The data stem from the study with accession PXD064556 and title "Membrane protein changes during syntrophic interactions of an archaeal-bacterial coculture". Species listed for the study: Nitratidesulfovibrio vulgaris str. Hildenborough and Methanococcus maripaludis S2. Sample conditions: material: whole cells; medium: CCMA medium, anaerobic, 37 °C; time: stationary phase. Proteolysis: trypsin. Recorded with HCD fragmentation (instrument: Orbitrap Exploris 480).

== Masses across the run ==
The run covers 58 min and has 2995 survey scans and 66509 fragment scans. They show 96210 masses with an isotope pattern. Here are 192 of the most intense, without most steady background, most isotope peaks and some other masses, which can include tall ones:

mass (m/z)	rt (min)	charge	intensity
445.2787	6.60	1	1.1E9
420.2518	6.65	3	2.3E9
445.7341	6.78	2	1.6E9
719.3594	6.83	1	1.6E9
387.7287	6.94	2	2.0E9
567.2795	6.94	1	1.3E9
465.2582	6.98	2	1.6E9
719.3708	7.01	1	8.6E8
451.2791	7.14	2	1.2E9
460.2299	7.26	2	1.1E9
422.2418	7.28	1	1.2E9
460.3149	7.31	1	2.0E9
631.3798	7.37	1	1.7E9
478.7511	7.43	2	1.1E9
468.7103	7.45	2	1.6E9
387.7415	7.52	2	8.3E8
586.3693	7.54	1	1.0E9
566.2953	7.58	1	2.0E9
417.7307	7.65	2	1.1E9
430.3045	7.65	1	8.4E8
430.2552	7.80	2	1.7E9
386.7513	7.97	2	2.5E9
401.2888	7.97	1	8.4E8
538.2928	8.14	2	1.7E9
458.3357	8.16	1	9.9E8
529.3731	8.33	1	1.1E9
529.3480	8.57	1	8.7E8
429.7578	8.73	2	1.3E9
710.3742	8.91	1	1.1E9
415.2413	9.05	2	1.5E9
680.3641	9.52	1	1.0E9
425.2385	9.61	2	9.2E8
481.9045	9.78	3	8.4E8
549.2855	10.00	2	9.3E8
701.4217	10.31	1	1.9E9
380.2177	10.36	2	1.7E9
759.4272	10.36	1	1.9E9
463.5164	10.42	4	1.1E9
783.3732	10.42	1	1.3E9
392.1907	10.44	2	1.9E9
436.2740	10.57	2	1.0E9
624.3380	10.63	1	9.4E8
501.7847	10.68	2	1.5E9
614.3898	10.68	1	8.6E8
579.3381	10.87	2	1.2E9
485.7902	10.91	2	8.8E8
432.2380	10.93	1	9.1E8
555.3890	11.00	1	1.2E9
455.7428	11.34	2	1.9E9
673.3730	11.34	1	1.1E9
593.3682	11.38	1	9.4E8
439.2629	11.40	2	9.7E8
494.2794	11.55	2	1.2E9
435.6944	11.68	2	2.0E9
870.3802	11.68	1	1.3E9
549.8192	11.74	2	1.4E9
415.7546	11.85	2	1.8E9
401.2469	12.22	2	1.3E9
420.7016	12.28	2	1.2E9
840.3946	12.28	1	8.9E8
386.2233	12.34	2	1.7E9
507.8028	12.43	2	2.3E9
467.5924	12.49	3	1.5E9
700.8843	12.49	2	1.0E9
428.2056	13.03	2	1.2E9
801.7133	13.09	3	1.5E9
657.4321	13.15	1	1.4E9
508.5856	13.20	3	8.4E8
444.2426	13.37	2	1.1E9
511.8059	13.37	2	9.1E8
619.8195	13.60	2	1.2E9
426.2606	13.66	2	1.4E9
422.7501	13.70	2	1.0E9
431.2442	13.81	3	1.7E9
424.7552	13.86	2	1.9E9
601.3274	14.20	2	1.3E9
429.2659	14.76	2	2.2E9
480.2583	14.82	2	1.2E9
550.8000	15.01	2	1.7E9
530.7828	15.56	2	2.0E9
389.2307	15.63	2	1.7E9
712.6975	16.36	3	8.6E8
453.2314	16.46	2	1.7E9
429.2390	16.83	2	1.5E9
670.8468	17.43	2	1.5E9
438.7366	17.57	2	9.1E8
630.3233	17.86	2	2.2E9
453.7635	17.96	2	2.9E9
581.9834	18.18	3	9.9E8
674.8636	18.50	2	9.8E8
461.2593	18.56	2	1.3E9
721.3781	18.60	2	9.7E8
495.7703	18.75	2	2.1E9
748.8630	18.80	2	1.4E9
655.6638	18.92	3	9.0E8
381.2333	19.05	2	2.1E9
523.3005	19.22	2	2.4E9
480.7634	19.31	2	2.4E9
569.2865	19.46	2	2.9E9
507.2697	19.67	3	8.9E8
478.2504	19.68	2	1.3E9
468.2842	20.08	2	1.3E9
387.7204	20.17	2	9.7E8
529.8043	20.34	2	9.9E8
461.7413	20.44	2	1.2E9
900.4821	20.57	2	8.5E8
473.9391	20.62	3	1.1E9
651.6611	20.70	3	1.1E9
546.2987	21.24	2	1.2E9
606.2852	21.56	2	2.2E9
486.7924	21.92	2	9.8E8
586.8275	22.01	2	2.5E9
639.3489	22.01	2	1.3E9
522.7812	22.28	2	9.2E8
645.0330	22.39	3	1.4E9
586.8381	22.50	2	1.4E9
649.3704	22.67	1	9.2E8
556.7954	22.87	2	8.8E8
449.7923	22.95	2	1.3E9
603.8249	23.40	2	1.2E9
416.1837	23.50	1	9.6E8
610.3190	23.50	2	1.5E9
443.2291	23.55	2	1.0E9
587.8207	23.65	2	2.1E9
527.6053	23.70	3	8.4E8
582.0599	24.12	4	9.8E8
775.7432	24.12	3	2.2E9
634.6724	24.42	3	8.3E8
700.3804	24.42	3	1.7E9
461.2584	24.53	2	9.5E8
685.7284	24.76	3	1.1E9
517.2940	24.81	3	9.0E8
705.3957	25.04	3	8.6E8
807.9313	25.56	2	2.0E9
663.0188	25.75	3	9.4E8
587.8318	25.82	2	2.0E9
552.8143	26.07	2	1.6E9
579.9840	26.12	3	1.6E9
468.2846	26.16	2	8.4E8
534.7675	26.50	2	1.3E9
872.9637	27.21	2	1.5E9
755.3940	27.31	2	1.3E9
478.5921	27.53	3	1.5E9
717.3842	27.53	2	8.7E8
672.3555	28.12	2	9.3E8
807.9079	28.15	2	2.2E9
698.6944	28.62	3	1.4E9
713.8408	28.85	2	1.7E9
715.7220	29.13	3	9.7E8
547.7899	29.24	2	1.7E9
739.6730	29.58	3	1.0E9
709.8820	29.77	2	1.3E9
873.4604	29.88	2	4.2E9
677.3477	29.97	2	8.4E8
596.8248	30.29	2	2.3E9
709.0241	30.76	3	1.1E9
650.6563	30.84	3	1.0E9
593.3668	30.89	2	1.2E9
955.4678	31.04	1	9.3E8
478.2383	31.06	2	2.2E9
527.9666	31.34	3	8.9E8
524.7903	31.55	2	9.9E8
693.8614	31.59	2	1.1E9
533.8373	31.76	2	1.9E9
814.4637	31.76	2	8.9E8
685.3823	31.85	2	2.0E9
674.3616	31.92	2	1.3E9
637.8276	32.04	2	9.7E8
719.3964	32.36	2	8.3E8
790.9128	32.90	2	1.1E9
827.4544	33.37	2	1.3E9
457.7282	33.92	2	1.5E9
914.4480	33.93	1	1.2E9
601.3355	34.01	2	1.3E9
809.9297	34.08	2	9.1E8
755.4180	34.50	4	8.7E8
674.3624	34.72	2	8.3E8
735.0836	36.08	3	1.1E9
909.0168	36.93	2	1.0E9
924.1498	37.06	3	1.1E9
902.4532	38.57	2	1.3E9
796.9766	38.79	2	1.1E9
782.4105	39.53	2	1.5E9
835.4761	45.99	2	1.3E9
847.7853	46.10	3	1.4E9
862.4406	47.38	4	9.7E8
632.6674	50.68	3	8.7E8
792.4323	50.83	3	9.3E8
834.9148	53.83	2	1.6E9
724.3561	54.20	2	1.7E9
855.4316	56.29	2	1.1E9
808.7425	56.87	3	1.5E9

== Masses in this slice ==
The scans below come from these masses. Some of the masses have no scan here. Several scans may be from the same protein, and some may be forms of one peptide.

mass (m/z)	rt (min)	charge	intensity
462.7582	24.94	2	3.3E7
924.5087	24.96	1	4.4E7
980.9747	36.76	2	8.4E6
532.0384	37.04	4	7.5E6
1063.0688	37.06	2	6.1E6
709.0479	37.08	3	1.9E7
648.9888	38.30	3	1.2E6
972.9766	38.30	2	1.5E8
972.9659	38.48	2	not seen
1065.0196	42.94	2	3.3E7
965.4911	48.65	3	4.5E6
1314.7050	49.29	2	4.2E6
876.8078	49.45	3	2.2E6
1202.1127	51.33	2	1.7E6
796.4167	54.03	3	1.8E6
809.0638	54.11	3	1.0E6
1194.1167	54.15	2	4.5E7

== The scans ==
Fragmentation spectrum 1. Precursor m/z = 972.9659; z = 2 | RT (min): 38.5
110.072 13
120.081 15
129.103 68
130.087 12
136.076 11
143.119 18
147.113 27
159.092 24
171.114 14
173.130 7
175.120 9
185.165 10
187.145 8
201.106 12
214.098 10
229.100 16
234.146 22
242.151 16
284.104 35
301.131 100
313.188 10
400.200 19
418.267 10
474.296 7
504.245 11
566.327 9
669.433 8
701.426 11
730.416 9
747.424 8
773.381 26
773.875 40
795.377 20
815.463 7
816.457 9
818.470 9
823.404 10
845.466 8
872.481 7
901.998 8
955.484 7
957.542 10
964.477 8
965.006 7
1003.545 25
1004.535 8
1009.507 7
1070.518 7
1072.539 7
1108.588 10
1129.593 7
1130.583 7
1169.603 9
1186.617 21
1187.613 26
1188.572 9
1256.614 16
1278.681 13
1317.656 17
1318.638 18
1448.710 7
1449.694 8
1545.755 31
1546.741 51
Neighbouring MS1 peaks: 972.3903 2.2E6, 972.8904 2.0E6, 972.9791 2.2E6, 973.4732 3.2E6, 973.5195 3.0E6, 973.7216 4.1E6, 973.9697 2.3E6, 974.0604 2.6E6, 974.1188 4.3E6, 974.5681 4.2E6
Assignment: WNVPMMGGDAANNLDLVK (90%)
Protein: Amino acid ABC transporter, periplasmic-binding protein (DVU_0712, Q72E67, Nitratidesulfovibrio vulgaris)
Ion assignments: y1-18 (129.103), y1-17 (130.087), y1 (147.113), Imm-W (159.092), b2-17 (284.104), b2 (301.131), b3 (400.200), y4 (474.296), y6 (701.426), y15(2+) (773.381), y7 (815.463), y9 (957.542), precursor-17(2+) (964.477), y11 (1129.593), y12-17 (1169.603), y12 (1186.617), y12 13C (1187.613), y13 (1317.656), y14 (1448.710), y15 (1545.755)

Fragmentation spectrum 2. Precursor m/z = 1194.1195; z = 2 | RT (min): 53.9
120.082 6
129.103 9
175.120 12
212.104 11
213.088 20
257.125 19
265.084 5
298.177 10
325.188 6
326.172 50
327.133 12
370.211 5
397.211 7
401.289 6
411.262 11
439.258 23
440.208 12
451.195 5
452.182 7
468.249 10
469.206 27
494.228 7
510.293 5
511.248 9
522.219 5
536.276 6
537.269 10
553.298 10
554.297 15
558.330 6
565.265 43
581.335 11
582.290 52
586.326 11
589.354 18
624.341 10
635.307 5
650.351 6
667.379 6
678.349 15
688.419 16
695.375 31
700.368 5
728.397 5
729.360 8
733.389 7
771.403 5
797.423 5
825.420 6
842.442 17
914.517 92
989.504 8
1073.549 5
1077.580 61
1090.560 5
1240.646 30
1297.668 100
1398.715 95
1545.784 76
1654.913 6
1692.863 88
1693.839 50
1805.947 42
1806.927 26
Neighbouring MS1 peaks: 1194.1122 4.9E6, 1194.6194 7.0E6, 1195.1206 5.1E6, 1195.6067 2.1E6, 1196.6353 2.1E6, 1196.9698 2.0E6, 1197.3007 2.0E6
Assignment: AANPDIIFFTGYYPEVGMLLR (99%)
Protein: Amino acid ABC transporter, periplasmic-binding protein (DVU_0712, Q72E67, Nitratidesulfovibrio vulgaris)
Ion assignments: Imm-F (120.082), y1 (175.120), internal-NP (212.104), internal-PD (213.088), b3 (257.125), internal-PDI (326.172), internal-YY (327.133), y3 (401.289), internal-PDII (439.258), b5-18 (451.195), b5-17 (452.182), b5 (469.206), a6 (554.297), b6-17 (565.265), b6 (582.290), internal-PDIIF (586.326), y5 (589.354), a7 (667.379), b7-17 (678.349), y6 (688.419), b7 (695.375), b8-17 (825.420), b8 (842.442), y8 (914.517), b9 (989.504), y9 (1077.580), b10 (1090.560), y10 (1240.646), y11 (1297.668), y12 (1398.715), y13 (1545.784), y14 (1692.863), y15 (1805.947)

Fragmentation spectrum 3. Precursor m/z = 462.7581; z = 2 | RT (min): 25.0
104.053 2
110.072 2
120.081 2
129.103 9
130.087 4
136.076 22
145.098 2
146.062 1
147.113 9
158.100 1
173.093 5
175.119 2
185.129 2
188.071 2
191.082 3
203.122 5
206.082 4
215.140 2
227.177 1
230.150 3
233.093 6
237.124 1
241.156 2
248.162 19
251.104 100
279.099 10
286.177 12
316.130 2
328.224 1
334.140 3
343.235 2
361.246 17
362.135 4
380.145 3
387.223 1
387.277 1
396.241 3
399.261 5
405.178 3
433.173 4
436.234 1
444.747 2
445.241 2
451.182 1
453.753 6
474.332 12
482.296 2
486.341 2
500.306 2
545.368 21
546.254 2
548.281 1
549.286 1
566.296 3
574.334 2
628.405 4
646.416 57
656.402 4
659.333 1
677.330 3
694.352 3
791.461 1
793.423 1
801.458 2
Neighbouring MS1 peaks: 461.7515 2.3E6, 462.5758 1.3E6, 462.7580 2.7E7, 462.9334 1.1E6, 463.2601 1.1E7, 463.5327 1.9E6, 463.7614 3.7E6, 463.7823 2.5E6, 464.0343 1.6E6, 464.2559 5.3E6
Assignment: DYTAILTK (99%)
Protein: Amino acid ABC transporter, periplasmic-binding protein (DVU_0712, Q72E67, Nitratidesulfovibrio vulgaris)
Ion assignments: y1-18 (129.103), y1-17 (130.087), Imm-Y (136.076), internal-TA-28 (145.098), y1 (147.113), internal-TA (173.093), internal-AI (185.129), internal-LT (215.140), internal-IL (227.177), y2-18 (230.150), y2 (248.162), a2 (251.104), b2 (279.099), internal-TAI (286.177), internal-ILT (328.224), y3-18 (343.235), y3 (361.246), b3-18 (362.135), b3 (380.145), y7-18(2+) (396.241), internal-TAIL (399.261), b4-18 (433.173), b4 (451.182), precursor-18(2+) (453.753), y4 (474.332), y5 (545.368), b5-18 (546.254), y6-18 (628.405), y6 (646.416)

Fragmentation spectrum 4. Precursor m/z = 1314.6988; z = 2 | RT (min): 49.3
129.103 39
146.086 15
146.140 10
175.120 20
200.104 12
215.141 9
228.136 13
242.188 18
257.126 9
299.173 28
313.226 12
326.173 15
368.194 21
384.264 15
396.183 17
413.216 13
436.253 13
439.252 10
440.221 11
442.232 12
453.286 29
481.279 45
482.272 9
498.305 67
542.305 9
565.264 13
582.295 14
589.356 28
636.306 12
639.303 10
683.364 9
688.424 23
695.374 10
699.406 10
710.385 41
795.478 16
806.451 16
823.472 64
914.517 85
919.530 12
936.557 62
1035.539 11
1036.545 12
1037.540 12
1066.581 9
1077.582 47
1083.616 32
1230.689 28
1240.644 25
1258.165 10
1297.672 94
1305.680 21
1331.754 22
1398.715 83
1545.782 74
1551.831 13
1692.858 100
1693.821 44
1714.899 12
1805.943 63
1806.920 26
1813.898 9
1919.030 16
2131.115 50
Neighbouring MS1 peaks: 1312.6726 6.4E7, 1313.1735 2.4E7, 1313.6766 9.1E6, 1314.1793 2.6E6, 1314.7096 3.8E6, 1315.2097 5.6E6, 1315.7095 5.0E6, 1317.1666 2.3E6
Against scan 2, the neutral mass is about 241.16 Da heavier. The peaks in common include scan 2's y8, y9, y10, y11, y12, y13, y14 and y15. Shifted by that mass: scan 2's b8 to 1083.616 (b10 here), b9 to 1230.689 (b11 here).
Assignment: LKAANPDIIFFTGYYPEVGMLLR (90%)
Protein: Amino acid ABC transporter, periplasmic-binding protein (DVU_0712, Q72E67, Nitratidesulfovibrio vulgaris)
Ion assignments: y1 (175.120), b2 (242.188), internal-AAN (257.126), b3 (313.226), internal-PDI (326.173), b4 (384.264), b5-17 (481.279), b5 (498.305), y5 (589.356), y6 (688.424), b7 (710.385), a8 (795.478), b8-17 (806.451), b8 (823.472), y8 (914.517), b9-17 (919.530), b9 (936.557), y9 (1077.582), b10 (1083.616), b11 (1230.689), y10 (1240.644), y22(2+) (1258.165), y11 (1297.672), b12 (1331.754), y12 (1398.715), y13 (1545.782), b14 (1551.831), y14 (1692.858), b15 (1714.899), y15 (1805.943), y16 (1919.030), y18 (2131.115)

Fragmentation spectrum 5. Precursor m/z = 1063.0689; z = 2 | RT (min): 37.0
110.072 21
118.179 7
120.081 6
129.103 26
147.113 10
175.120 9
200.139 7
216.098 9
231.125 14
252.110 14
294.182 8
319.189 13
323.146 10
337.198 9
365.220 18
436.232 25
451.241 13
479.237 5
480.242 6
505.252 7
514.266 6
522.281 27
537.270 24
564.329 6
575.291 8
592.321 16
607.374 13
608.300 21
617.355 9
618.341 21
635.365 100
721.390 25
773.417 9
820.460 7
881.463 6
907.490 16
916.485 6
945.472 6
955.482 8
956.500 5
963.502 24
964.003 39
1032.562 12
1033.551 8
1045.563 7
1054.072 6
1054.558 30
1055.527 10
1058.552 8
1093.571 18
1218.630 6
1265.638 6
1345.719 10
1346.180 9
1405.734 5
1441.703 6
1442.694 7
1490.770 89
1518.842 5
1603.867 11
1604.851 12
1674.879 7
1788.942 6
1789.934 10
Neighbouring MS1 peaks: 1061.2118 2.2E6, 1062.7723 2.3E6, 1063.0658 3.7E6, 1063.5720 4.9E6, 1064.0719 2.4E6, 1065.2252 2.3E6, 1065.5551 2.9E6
Assignment: AKHNALPNSVWSVLAGDAFK (99%)
Protein: Amino acid ABC transporter, periplasmic-binding protein (DVU_0712, Q72E67, Nitratidesulfovibrio vulgaris)
Ion assignments: Imm-H (110.072), Imm-F (120.081), y1-18 (129.103), y1 (147.113), b2 (200.139), internal-HN (252.110), y2 (294.182), b3-18 (319.189), internal-HNA (323.146), b3 (337.198), y3 (365.220), internal-HNAL (436.232), b4 (451.241), y4 (480.242), b5-17 (505.252), b5 (522.281), y5 (537.270), a6 (607.374), y6 (608.300), b6-18 (617.355), b6-17 (618.341), b6 (635.365), y7 (721.390), y8 (820.460), y9 (907.490), b18(2+) (916.485), y18(2+) (963.502), y18(2+) 13C (964.003), b10 (1032.562), precursor-18(2+) (1054.072), precursor-17(2+) (1054.558), y10 (1093.571), b11 (1218.630), y14 (1490.770), y15 (1603.867), y16 (1674.879), y17 (1788.942), y17 13C (1789.934)

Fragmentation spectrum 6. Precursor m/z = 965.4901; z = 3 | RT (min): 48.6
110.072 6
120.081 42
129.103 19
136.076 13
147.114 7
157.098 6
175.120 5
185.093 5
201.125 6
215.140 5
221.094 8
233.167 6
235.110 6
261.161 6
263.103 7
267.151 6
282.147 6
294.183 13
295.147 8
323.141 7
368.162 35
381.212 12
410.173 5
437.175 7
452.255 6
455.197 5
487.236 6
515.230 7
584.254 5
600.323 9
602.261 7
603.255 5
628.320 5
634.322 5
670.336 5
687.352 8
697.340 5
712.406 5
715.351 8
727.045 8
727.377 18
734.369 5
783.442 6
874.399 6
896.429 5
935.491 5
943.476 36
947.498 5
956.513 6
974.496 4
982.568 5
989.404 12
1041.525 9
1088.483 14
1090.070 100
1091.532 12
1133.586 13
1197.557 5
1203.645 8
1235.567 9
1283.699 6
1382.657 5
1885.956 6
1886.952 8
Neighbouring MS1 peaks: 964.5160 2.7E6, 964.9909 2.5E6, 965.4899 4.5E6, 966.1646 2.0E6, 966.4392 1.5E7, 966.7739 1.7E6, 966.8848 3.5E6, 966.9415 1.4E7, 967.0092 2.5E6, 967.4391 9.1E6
Assignment: GYFFLSPPVPQDFDTAEAKAFLAAYK with an M+1 precursor (99%)
Protein: Amino acid ABC transporter, periplasmic-binding protein (DVU_0712, Q72E67, Nitratidesulfovibrio vulgaris)
Ion assignments: Imm-F (120.081), y1-18 (129.103), Imm-Y (136.076), y1 (147.114), internal-SP-28 (157.098), internal-SP (185.093), internal-LS (201.125), b2 (221.094), internal-FL-28 (233.167), internal-AY (235.110), internal-FL (261.161), internal-DF (263.103), internal-FF-28 (267.151), internal-SPP (282.147), internal-PPV (294.183), internal-FF (295.147), b3 (368.162), y3 (381.212), y4 (452.255), a4 (487.236), b4 (515.230), a5 (600.323), b5 (628.320), internal-PPVPQD (634.322), a6 (687.352), b6-18 (697.340), y6 (712.406), b6 (715.351), y7 (783.442), y17(2+) (943.476), y9 (982.568), y19(2+) (1041.525), y20(2+) (1090.070), b20(2+) (1091.532), y21(2+) (1133.586), y12 (1283.699), y17 (1885.956), y17 13C (1886.952)

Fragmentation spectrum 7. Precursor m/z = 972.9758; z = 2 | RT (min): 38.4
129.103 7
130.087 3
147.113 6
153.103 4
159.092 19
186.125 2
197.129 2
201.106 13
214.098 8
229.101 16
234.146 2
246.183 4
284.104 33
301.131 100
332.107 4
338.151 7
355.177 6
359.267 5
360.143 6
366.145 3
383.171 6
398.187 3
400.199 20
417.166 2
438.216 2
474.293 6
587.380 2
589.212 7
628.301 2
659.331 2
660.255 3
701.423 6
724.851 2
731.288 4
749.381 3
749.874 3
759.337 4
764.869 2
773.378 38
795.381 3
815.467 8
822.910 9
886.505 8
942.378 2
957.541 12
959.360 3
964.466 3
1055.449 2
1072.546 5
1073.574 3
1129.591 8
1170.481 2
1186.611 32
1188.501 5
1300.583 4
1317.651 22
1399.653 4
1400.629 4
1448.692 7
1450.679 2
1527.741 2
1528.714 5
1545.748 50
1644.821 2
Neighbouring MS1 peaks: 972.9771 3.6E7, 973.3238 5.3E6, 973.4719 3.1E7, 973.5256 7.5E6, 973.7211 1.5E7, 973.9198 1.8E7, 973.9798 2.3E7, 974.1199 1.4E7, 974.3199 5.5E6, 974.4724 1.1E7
The same precursor as scan 1 and at about the same time. The peaks in common include that scan's y7, y9, y11, y12, y13, y14, y15 and y15(2+).
Assignment: WNVPMMGGDAANNLDLVK (99%)
Protein: Amino acid ABC transporter, periplasmic-binding protein (DVU_0712, Q72E67, Nitratidesulfovibrio vulgaris)
Ion assignments: y1-18 (129.103), y1-17 (130.087), y1 (147.113), Imm-W (159.092), internal-VP (197.129), internal-PM-28 (201.106), internal-PM (229.101), y2 (246.183), b2-17 (284.104), b2 (301.131), y3 (359.267), internal-PMM (360.143), b3-17 (383.171), b3 (400.199), internal-PMMG (417.166), y4 (474.293), y5 (587.380), internal-PMMGGD (589.212), b5 (628.301), y13(2+) (659.331), y6 (701.423), y14(2+) (724.851), b6 (759.337), y15-17(2+) (764.869), y15(2+) (773.378), y7 (815.467), y16(2+) (822.910), y8 (886.505), y9 (957.541), precursor-17(2+) (964.466), y11 (1129.591), y12 (1186.611), y13 (1317.651), y14 (1448.692), y15-18 (1527.741), y15-17 (1528.714), y15 (1545.748), y16 (1644.821)

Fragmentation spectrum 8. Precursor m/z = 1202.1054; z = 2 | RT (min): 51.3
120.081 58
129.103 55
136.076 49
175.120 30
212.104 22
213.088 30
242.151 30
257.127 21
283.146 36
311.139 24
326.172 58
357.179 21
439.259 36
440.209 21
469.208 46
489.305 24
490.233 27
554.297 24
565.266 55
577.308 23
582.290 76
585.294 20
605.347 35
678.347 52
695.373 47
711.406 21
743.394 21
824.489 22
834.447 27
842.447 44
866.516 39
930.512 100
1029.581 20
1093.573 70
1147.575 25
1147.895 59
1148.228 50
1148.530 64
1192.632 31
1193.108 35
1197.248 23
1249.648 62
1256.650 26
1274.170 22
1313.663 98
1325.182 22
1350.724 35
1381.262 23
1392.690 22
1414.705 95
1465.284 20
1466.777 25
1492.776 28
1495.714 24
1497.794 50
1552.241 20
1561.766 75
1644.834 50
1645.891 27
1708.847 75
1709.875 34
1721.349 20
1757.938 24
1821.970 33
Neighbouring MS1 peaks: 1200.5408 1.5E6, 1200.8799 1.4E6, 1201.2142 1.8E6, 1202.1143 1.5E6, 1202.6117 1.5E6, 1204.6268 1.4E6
Against scan 2, this peptide measures about 15.97 Da heavier. Shared peaks include that scan's b3, b5, b6, b7, b8 and y1. Shifted by that mass: that scan's y9 to 1093.573, y11 to 1313.663, y12 to 1414.705, y13 to 1561.766, y14 to 1708.847.
Assignment: AANPDIIFFTGYYPEVGM(ox)LLR (90%)
Protein: Amino acid ABC transporter, periplasmic-binding protein (DVU_0712, Q72E67, Nitratidesulfovibrio vulgaris)
Ion assignments: Imm-F (120.081), Imm-Y (136.076), y1 (175.120), internal-NP (212.104), internal-PD (213.088), b3 (257.127), internal-PDI (326.172), internal-PDII (439.259), b5 (469.208), a6 (554.297), b6-17 (565.266), b6 (582.290), y5 (605.347), b7-17 (678.347), b7 (695.373), b8 (842.447), y8-64 (866.516), y8 (930.512), y9-64 (1029.581), y9 (1093.573), b11 (1147.575), precursor-18(2+) (1193.108), y10 (1256.650), y11 (1313.663), y12 (1414.705), y13 (1561.766), y14 (1708.847), y15-64 (1757.938)

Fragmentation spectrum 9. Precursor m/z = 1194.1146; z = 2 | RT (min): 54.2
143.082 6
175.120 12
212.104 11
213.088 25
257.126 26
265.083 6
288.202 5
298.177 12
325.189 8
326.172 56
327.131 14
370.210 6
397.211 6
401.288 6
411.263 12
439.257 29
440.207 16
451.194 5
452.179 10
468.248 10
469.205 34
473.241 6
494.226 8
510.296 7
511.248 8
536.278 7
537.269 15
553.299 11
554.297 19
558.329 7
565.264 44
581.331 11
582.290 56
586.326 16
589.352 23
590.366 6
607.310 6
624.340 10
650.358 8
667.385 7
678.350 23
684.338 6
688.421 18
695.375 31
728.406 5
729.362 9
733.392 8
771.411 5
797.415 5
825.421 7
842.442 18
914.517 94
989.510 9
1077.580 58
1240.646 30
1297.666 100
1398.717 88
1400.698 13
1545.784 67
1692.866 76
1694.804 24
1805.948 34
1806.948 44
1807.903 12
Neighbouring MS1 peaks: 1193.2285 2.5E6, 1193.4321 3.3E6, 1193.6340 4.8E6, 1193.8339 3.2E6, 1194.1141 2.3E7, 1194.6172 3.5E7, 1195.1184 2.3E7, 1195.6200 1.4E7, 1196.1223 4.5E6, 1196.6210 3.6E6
The same precursor as scan 2 and at about the same time. Shared peaks include scan 2's y8, y9, y10, y11, y12, y13, y14 and y15.
Assignment: AANPDIIFFTGYYPEVGMLLR (99%)
Protein: Amino acid ABC transporter, periplasmic-binding protein (DVU_0712, Q72E67, Nitratidesulfovibrio vulgaris)
Ion assignments: b2 (143.082), y1 (175.120), internal-NP (212.104), internal-PD (213.088), b3 (257.126), y2 (288.202), internal-PDI (326.172), internal-NPD (327.131), y3 (401.288), internal-PDII (439.257), b5-18 (451.194), b5-17 (452.179), b5 (469.205), a6 (554.297), b6-17 (565.264), b6 (582.290), internal-PDIIF (586.326), y5 (589.352), a7 (667.385), b7-17 (678.350), y6 (688.421), b7 (695.375), internal-PDIIFF (733.392), b8-17 (825.421), b8 (842.442), y8 (914.517), b9 (989.510), y9 (1077.580), y10 (1240.646), y11 (1297.666), y12 (1398.717), y13 (1545.784), y14 (1692.866), y15 (1805.948), y15 13C (1806.948)

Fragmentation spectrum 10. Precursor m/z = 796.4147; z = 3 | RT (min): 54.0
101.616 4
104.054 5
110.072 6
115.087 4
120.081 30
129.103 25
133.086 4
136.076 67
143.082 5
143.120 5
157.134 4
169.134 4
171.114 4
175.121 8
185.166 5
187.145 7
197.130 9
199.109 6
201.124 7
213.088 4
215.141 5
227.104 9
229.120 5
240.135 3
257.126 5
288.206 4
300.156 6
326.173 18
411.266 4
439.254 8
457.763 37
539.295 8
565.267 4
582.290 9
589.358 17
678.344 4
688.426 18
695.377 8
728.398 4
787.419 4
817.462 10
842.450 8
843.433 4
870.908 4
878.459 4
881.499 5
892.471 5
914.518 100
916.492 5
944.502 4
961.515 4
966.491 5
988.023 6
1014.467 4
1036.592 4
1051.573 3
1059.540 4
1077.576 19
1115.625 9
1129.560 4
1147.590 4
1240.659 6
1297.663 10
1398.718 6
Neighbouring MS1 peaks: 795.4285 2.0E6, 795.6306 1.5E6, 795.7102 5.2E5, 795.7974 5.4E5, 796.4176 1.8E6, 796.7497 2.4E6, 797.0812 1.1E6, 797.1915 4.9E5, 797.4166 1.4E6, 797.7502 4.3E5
Same neutral mass as scan 2, at another charge and at about the same time. Recurring here: scan 2's y1, y5, y6, y8, y9, y10, y11 and y12.
Assignment: AANPDIIFFTGYYPEVGMLLR (99%)
Protein: Amino acid ABC transporter, periplasmic-binding protein (DVU_0712, Q72E67, Nitratidesulfovibrio vulgaris)
Ion assignments: Imm-M (104.054), a2 (115.087), Imm-F (120.081), Imm-Y (136.076), b2 (143.082), y1 (175.121), internal-PE-28 (199.109), internal-DI-28 (201.124), internal-PD (213.088), internal-PE (227.104), internal-DI (229.120), b3 (257.126), y2 (288.206), internal-PDI (326.173), y8(2+) (457.763), y9(2+) (539.295), b6-17 (565.267), b6 (582.290), y5 (589.358), b7-17 (678.344), y6 (688.426), b7 (695.377), y7 (817.462), b8 (842.450), y8 (914.518), y9 (1077.576), b11-18 (1129.560), b11 (1147.590), y10 (1240.659), y11 (1297.663), y12 (1398.718)

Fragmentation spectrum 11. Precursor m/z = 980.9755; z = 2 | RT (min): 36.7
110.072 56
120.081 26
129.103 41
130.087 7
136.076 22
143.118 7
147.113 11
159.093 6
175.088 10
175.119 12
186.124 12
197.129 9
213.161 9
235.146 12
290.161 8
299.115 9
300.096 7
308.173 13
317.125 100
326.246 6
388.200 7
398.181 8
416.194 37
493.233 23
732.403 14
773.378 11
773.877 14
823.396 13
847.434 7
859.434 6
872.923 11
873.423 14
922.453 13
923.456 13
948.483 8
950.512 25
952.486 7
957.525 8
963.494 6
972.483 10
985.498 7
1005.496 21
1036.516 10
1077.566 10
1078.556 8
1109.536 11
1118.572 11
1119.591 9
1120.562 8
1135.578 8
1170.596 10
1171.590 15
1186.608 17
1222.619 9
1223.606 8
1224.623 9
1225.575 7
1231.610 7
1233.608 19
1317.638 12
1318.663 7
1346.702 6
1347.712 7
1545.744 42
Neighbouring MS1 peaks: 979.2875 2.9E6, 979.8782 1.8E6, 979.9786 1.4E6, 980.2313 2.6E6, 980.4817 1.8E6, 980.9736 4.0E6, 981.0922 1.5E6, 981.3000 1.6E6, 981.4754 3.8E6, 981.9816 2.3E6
Compared with scan 7, this peptide measures about 16.00 Da heavier. Recurring here: that scan's y1, y12, y13, y15 and y15(2+). Shifted by that mass: that scan's b2 to 317.125, b3 to 416.194.
Assignment: W(ox)NVPMMGGDAANNLDLVK (90%)
Protein: Amino acid ABC transporter, periplasmic-binding protein (DVU_0712, Q72E67, Nitratidesulfovibrio vulgaris)
Ion assignments: y1-18 (129.103), y1-17 (130.087), y1 (147.113), Imm-W (159.093), a1 (175.088), b2-18 (299.115), b2-17 (300.096), b2 (317.125), a3 (388.200), b3-18 (398.181), b3 (416.194), y15(2+) (773.378), y15(2+) 13C (773.877), y12 (1186.608), y13 (1317.638), y15 (1545.744)

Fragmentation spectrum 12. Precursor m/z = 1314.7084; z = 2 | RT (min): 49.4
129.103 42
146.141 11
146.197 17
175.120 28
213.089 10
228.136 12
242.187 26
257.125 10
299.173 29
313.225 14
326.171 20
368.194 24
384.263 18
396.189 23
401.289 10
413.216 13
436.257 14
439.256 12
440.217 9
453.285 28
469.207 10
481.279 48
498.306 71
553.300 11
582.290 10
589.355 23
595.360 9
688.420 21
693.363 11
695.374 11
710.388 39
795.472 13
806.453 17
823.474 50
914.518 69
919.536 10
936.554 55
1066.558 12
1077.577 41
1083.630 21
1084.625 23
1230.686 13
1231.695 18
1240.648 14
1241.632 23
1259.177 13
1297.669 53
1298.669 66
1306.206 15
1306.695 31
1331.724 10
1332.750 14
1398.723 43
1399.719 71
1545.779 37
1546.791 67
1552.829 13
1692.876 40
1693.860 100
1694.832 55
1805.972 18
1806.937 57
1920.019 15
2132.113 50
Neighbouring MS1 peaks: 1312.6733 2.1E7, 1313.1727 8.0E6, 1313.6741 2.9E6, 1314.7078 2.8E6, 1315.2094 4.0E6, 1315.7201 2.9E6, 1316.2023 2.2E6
The same precursor as scan 4 and at about the same time. Recurring here: that scan's y6, y8, y9, y10, y11, y12, y13 and y14.
Assignment: LKAANPDIIFFTGYYPEVGMLLR (99%)
Protein: Amino acid ABC transporter, periplasmic-binding protein (DVU_0712, Q72E67, Nitratidesulfovibrio vulgaris)
Ion assignments: y1 (175.120), internal-PD (213.089), b2 (242.187), internal-AAN (257.125), b3 (313.225), internal-PDI (326.171), b4 (384.263), y3 (401.289), internal-PDII (439.256), internal-NPDI (440.217), b5-17 (481.279), b5 (498.306), y5 (589.355), b6 (595.360), y6 (688.420), b7-17 (693.363), b7 (710.388), a8 (795.472), b8-17 (806.453), b8 (823.474), y8 (914.518), b9-17 (919.536), b9 (936.554), y9 (1077.577), b10 (1083.630), b10 13C (1084.625), b11 (1230.686), b11 13C (1231.695), y10 (1240.648), y11 (1297.669), y11 13C (1298.669), precursor-17(2+) (1306.206), y12 (1398.723), y12 13C (1399.719), y13 (1545.779), y13 13C (1546.791), y14 (1692.876)

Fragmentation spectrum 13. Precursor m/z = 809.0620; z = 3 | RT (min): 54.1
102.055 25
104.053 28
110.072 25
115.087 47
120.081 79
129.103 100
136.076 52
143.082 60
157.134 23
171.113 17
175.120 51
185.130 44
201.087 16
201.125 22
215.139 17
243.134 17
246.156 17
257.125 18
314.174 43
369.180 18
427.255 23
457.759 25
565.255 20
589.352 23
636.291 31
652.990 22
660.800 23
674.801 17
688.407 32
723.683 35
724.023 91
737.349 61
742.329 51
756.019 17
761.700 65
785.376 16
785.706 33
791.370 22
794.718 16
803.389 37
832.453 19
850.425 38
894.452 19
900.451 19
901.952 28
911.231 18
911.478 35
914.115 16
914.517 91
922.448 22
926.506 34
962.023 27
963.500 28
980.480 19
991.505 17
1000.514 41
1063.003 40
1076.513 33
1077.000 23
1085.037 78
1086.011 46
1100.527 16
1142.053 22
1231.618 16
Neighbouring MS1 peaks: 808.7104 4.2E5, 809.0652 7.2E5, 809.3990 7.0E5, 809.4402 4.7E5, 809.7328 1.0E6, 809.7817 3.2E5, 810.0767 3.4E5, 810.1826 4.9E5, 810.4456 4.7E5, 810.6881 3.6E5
Assignment: unassigned

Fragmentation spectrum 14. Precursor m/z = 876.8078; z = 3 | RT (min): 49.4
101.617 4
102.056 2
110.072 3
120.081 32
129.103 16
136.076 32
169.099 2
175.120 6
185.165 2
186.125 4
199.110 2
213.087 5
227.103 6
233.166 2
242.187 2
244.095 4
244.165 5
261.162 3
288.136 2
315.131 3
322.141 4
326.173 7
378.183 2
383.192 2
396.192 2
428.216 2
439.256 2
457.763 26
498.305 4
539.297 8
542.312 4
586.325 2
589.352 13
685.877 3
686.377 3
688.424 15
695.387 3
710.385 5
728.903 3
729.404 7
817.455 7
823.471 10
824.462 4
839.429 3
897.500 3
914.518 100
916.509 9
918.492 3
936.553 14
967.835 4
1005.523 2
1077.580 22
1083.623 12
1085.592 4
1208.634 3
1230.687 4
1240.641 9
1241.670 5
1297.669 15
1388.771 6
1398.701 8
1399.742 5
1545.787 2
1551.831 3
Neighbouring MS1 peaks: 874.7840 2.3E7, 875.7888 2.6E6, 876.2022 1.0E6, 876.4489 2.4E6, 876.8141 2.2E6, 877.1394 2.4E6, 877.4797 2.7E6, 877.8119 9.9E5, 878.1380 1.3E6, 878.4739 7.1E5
The same neutral mass as scan 12, at another charge and at about the same time. The peaks in common include that scan's y5, y6, y8, y9, y10, y11, y12 and y13.
Assignment: LKAANPDIIFFTGYYPEVGMLLR (99%)
Protein: Amino acid ABC transporter, periplasmic-binding protein (DVU_0712, Q72E67, Nitratidesulfovibrio vulgaris)
Ion assignments: Imm-E (102.056), Imm-F (120.081), Imm-Y (136.076), y1 (175.120), internal-PE-28 (199.110), internal-PD (213.087), internal-PE (227.103), internal-IF-28 (233.166), b2 (242.187), internal-IF (261.162), internal-VGM (288.136), internal-TGY (322.141), internal-PDI (326.173), internal-FFT-18 (378.183), internal-PEVG (383.192), internal-FFT (396.192), internal-PDII (439.256), y8(2+) (457.763), b5 (498.305), y9(2+) (539.297), b10(2+) (542.312), internal-PDIIF (586.325), y5 (589.352), b13-18(2+) (685.877), b13-17(2+) (686.377), y6 (688.424), b7 (710.385), y7 (817.455), b8 (823.471), y8-17 (897.500), y8 (914.518), b9 (936.553), y9 (1077.580), b10 (1083.623), b11 (1230.687), y10 (1240.641), y11 (1297.669), b13 (1388.771), y12 (1398.701), y13 (1545.787), b14 (1551.831)

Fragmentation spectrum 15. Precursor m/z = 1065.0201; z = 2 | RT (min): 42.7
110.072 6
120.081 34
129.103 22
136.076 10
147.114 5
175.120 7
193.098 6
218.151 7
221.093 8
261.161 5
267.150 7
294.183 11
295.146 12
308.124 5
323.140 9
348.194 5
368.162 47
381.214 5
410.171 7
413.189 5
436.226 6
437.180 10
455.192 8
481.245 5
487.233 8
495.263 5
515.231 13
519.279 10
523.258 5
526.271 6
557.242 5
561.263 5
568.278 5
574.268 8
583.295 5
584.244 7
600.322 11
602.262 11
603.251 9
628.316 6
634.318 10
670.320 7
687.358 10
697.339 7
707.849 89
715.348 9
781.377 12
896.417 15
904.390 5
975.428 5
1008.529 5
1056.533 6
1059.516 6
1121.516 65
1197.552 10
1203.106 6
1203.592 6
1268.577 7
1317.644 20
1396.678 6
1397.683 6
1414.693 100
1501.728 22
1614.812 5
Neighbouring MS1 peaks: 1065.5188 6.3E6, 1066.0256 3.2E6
Assignment: GYFFLSPPVPQDFDTAEAK (99%)
Protein: Amino acid ABC transporter, periplasmic-binding protein (DVU_0712, Q72E67, Nitratidesulfovibrio vulgaris)
Ion assignments: Imm-F (120.081), y1-18 (129.103), Imm-Y (136.076), y1 (147.114), a2 (193.098), y2 (218.151), b2 (221.093), internal-FL (261.161), internal-FF-28 (267.150), internal-PPV (294.183), internal-FF (295.146), internal-FLS (348.194), b3 (368.162), internal-SPPV (381.214), a4 (487.233), internal-FFLS (495.263), b4 (515.231), y5 (519.279), y10(2+) (561.263), a5 (600.322), b5 (628.316), internal-PPVPQD (634.318), a6 (687.358), b6-18 (697.339), y13(2+) (707.849), b6 (715.348), y7 (781.377), b9 (1008.529), y10 (1121.516), y12 (1317.644), y13-18 (1396.678), y13-18 13C (1397.683), y13 (1414.693), y14 (1501.728), y15 (1614.812)

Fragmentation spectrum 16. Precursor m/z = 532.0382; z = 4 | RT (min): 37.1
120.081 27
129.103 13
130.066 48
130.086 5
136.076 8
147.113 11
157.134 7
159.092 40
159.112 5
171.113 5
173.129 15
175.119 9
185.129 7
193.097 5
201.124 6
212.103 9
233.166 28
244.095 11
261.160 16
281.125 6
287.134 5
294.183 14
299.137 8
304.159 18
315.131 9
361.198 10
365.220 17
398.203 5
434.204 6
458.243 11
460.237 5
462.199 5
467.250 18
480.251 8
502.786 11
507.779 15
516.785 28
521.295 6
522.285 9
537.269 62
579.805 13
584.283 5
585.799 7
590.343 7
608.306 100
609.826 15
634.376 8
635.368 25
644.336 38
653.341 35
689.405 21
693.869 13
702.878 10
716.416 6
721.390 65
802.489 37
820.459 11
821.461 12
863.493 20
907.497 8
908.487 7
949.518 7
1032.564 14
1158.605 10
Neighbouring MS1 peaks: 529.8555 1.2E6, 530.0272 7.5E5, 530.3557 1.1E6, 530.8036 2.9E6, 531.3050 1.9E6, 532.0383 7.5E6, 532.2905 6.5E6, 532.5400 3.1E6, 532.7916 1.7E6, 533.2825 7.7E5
The same neutral mass as scan 5, in a different charge state and at about the same time. Recurring here: scan 5's y2, y3, y4, y5, y6, y7, y8 and y9.
Assignment: AKHNALPNSVWSVLAGDAFK (99%)
Protein: Amino acid ABC transporter, periplasmic-binding protein (DVU_0712, Q72E67, Nitratidesulfovibrio vulgaris)
Ion assignments: Imm-F (120.081), y1-18 (129.103), y1-17 (130.086), y1 (147.113), internal-AL-28 (157.134), Imm-W (159.092), internal-AL (185.129), internal-PN (212.103), internal-AGD (244.095), internal-PNS-18 (281.125), y2 (294.183), internal-PNS (299.137), internal-AGDA (315.131), y7(2+) (361.198), y3 (365.220), internal-PNSV (398.203), b9-18(2+) (458.243), b9(2+) (467.250), y4 (480.251), b10-18(2+) (507.779), b10(2+) (516.785), b5 (522.285), y5 (537.269), internal-PNSVW (584.283), y6 (608.306), b11(2+) (609.826), b6 (635.368), b12-18(2+) (644.336), b12(2+) (653.341), b13-18(2+) (693.869), b13(2+) (702.878), y7 (721.390), y8 (820.459), y9 (907.497), b10 (1032.564)

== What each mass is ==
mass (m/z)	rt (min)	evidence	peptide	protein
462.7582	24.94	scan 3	DYTAILTK	Amino acid ABC transporter, periplasmic-binding protein (Q72E67)
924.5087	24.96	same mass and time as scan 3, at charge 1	DYTAILTK	Amino acid ABC transporter, periplasmic-binding protein (Q72E67)
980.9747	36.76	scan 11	W(ox)NVPMMGGDAANNLDLVK	Amino acid ABC transporter, periplasmic-binding protein (Q72E67)
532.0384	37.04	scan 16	AKHNALPNSVWSVLAGDAFK	Amino acid ABC transporter, periplasmic-binding protein (Q72E67)
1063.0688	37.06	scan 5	AKHNALPNSVWSVLAGDAFK	Amino acid ABC transporter, periplasmic-binding protein (Q72E67)
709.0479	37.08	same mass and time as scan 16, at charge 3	AKHNALPNSVWSVLAGDAFK	Amino acid ABC transporter, periplasmic-binding protein (Q72E67)
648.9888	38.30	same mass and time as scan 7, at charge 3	WNVPMMGGDAANNLDLVK	Amino acid ABC transporter, periplasmic-binding protein (Q72E67)
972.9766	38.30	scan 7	WNVPMMGGDAANNLDLVK	Amino acid ABC transporter, periplasmic-binding protein (Q72E67)
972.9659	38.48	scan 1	WNVPMMGGDAANNLDLVK	Amino acid ABC transporter, periplasmic-binding protein (Q72E67)
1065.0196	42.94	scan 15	GYFFLSPPVPQDFDTAEAK	Amino acid ABC transporter, periplasmic-binding protein (Q72E67)
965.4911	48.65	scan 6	GYFFLSPPVPQDFDTAEAKAFLAAYK with an M+1 precursor	Amino acid ABC transporter, periplasmic-binding protein (Q72E67)
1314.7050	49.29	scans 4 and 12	LKAANPDIIFFTGYYPEVGMLLR	Amino acid ABC transporter, periplasmic-binding protein (Q72E67)
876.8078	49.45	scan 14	LKAANPDIIFFTGYYPEVGMLLR	Amino acid ABC transporter, periplasmic-binding protein (Q72E67)
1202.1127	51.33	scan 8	AANPDIIFFTGYYPEVGM(ox)LLR	Amino acid ABC transporter, periplasmic-binding protein (Q72E67)
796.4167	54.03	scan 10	AANPDIIFFTGYYPEVGMLLR	Amino acid ABC transporter, periplasmic-binding protein (Q72E67)
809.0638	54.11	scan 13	not assigned	-
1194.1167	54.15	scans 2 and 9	AANPDIIFFTGYYPEVGMLLR	Amino acid ABC transporter, periplasmic-binding protein (Q72E67)

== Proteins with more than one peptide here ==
- Scans 1, 2, 3, 4, 5, 6, 7, 8, 9, 10, 11, 12, 14, 15 and 16: 7 peptides of Amino acid ABC transporter, periplasmic-binding protein (DVU_0712, Q72E67, Nitratidesulfovibrio vulgaris). These scans cover residues 205-235, 242-259 and 268-313 of its 376 residues.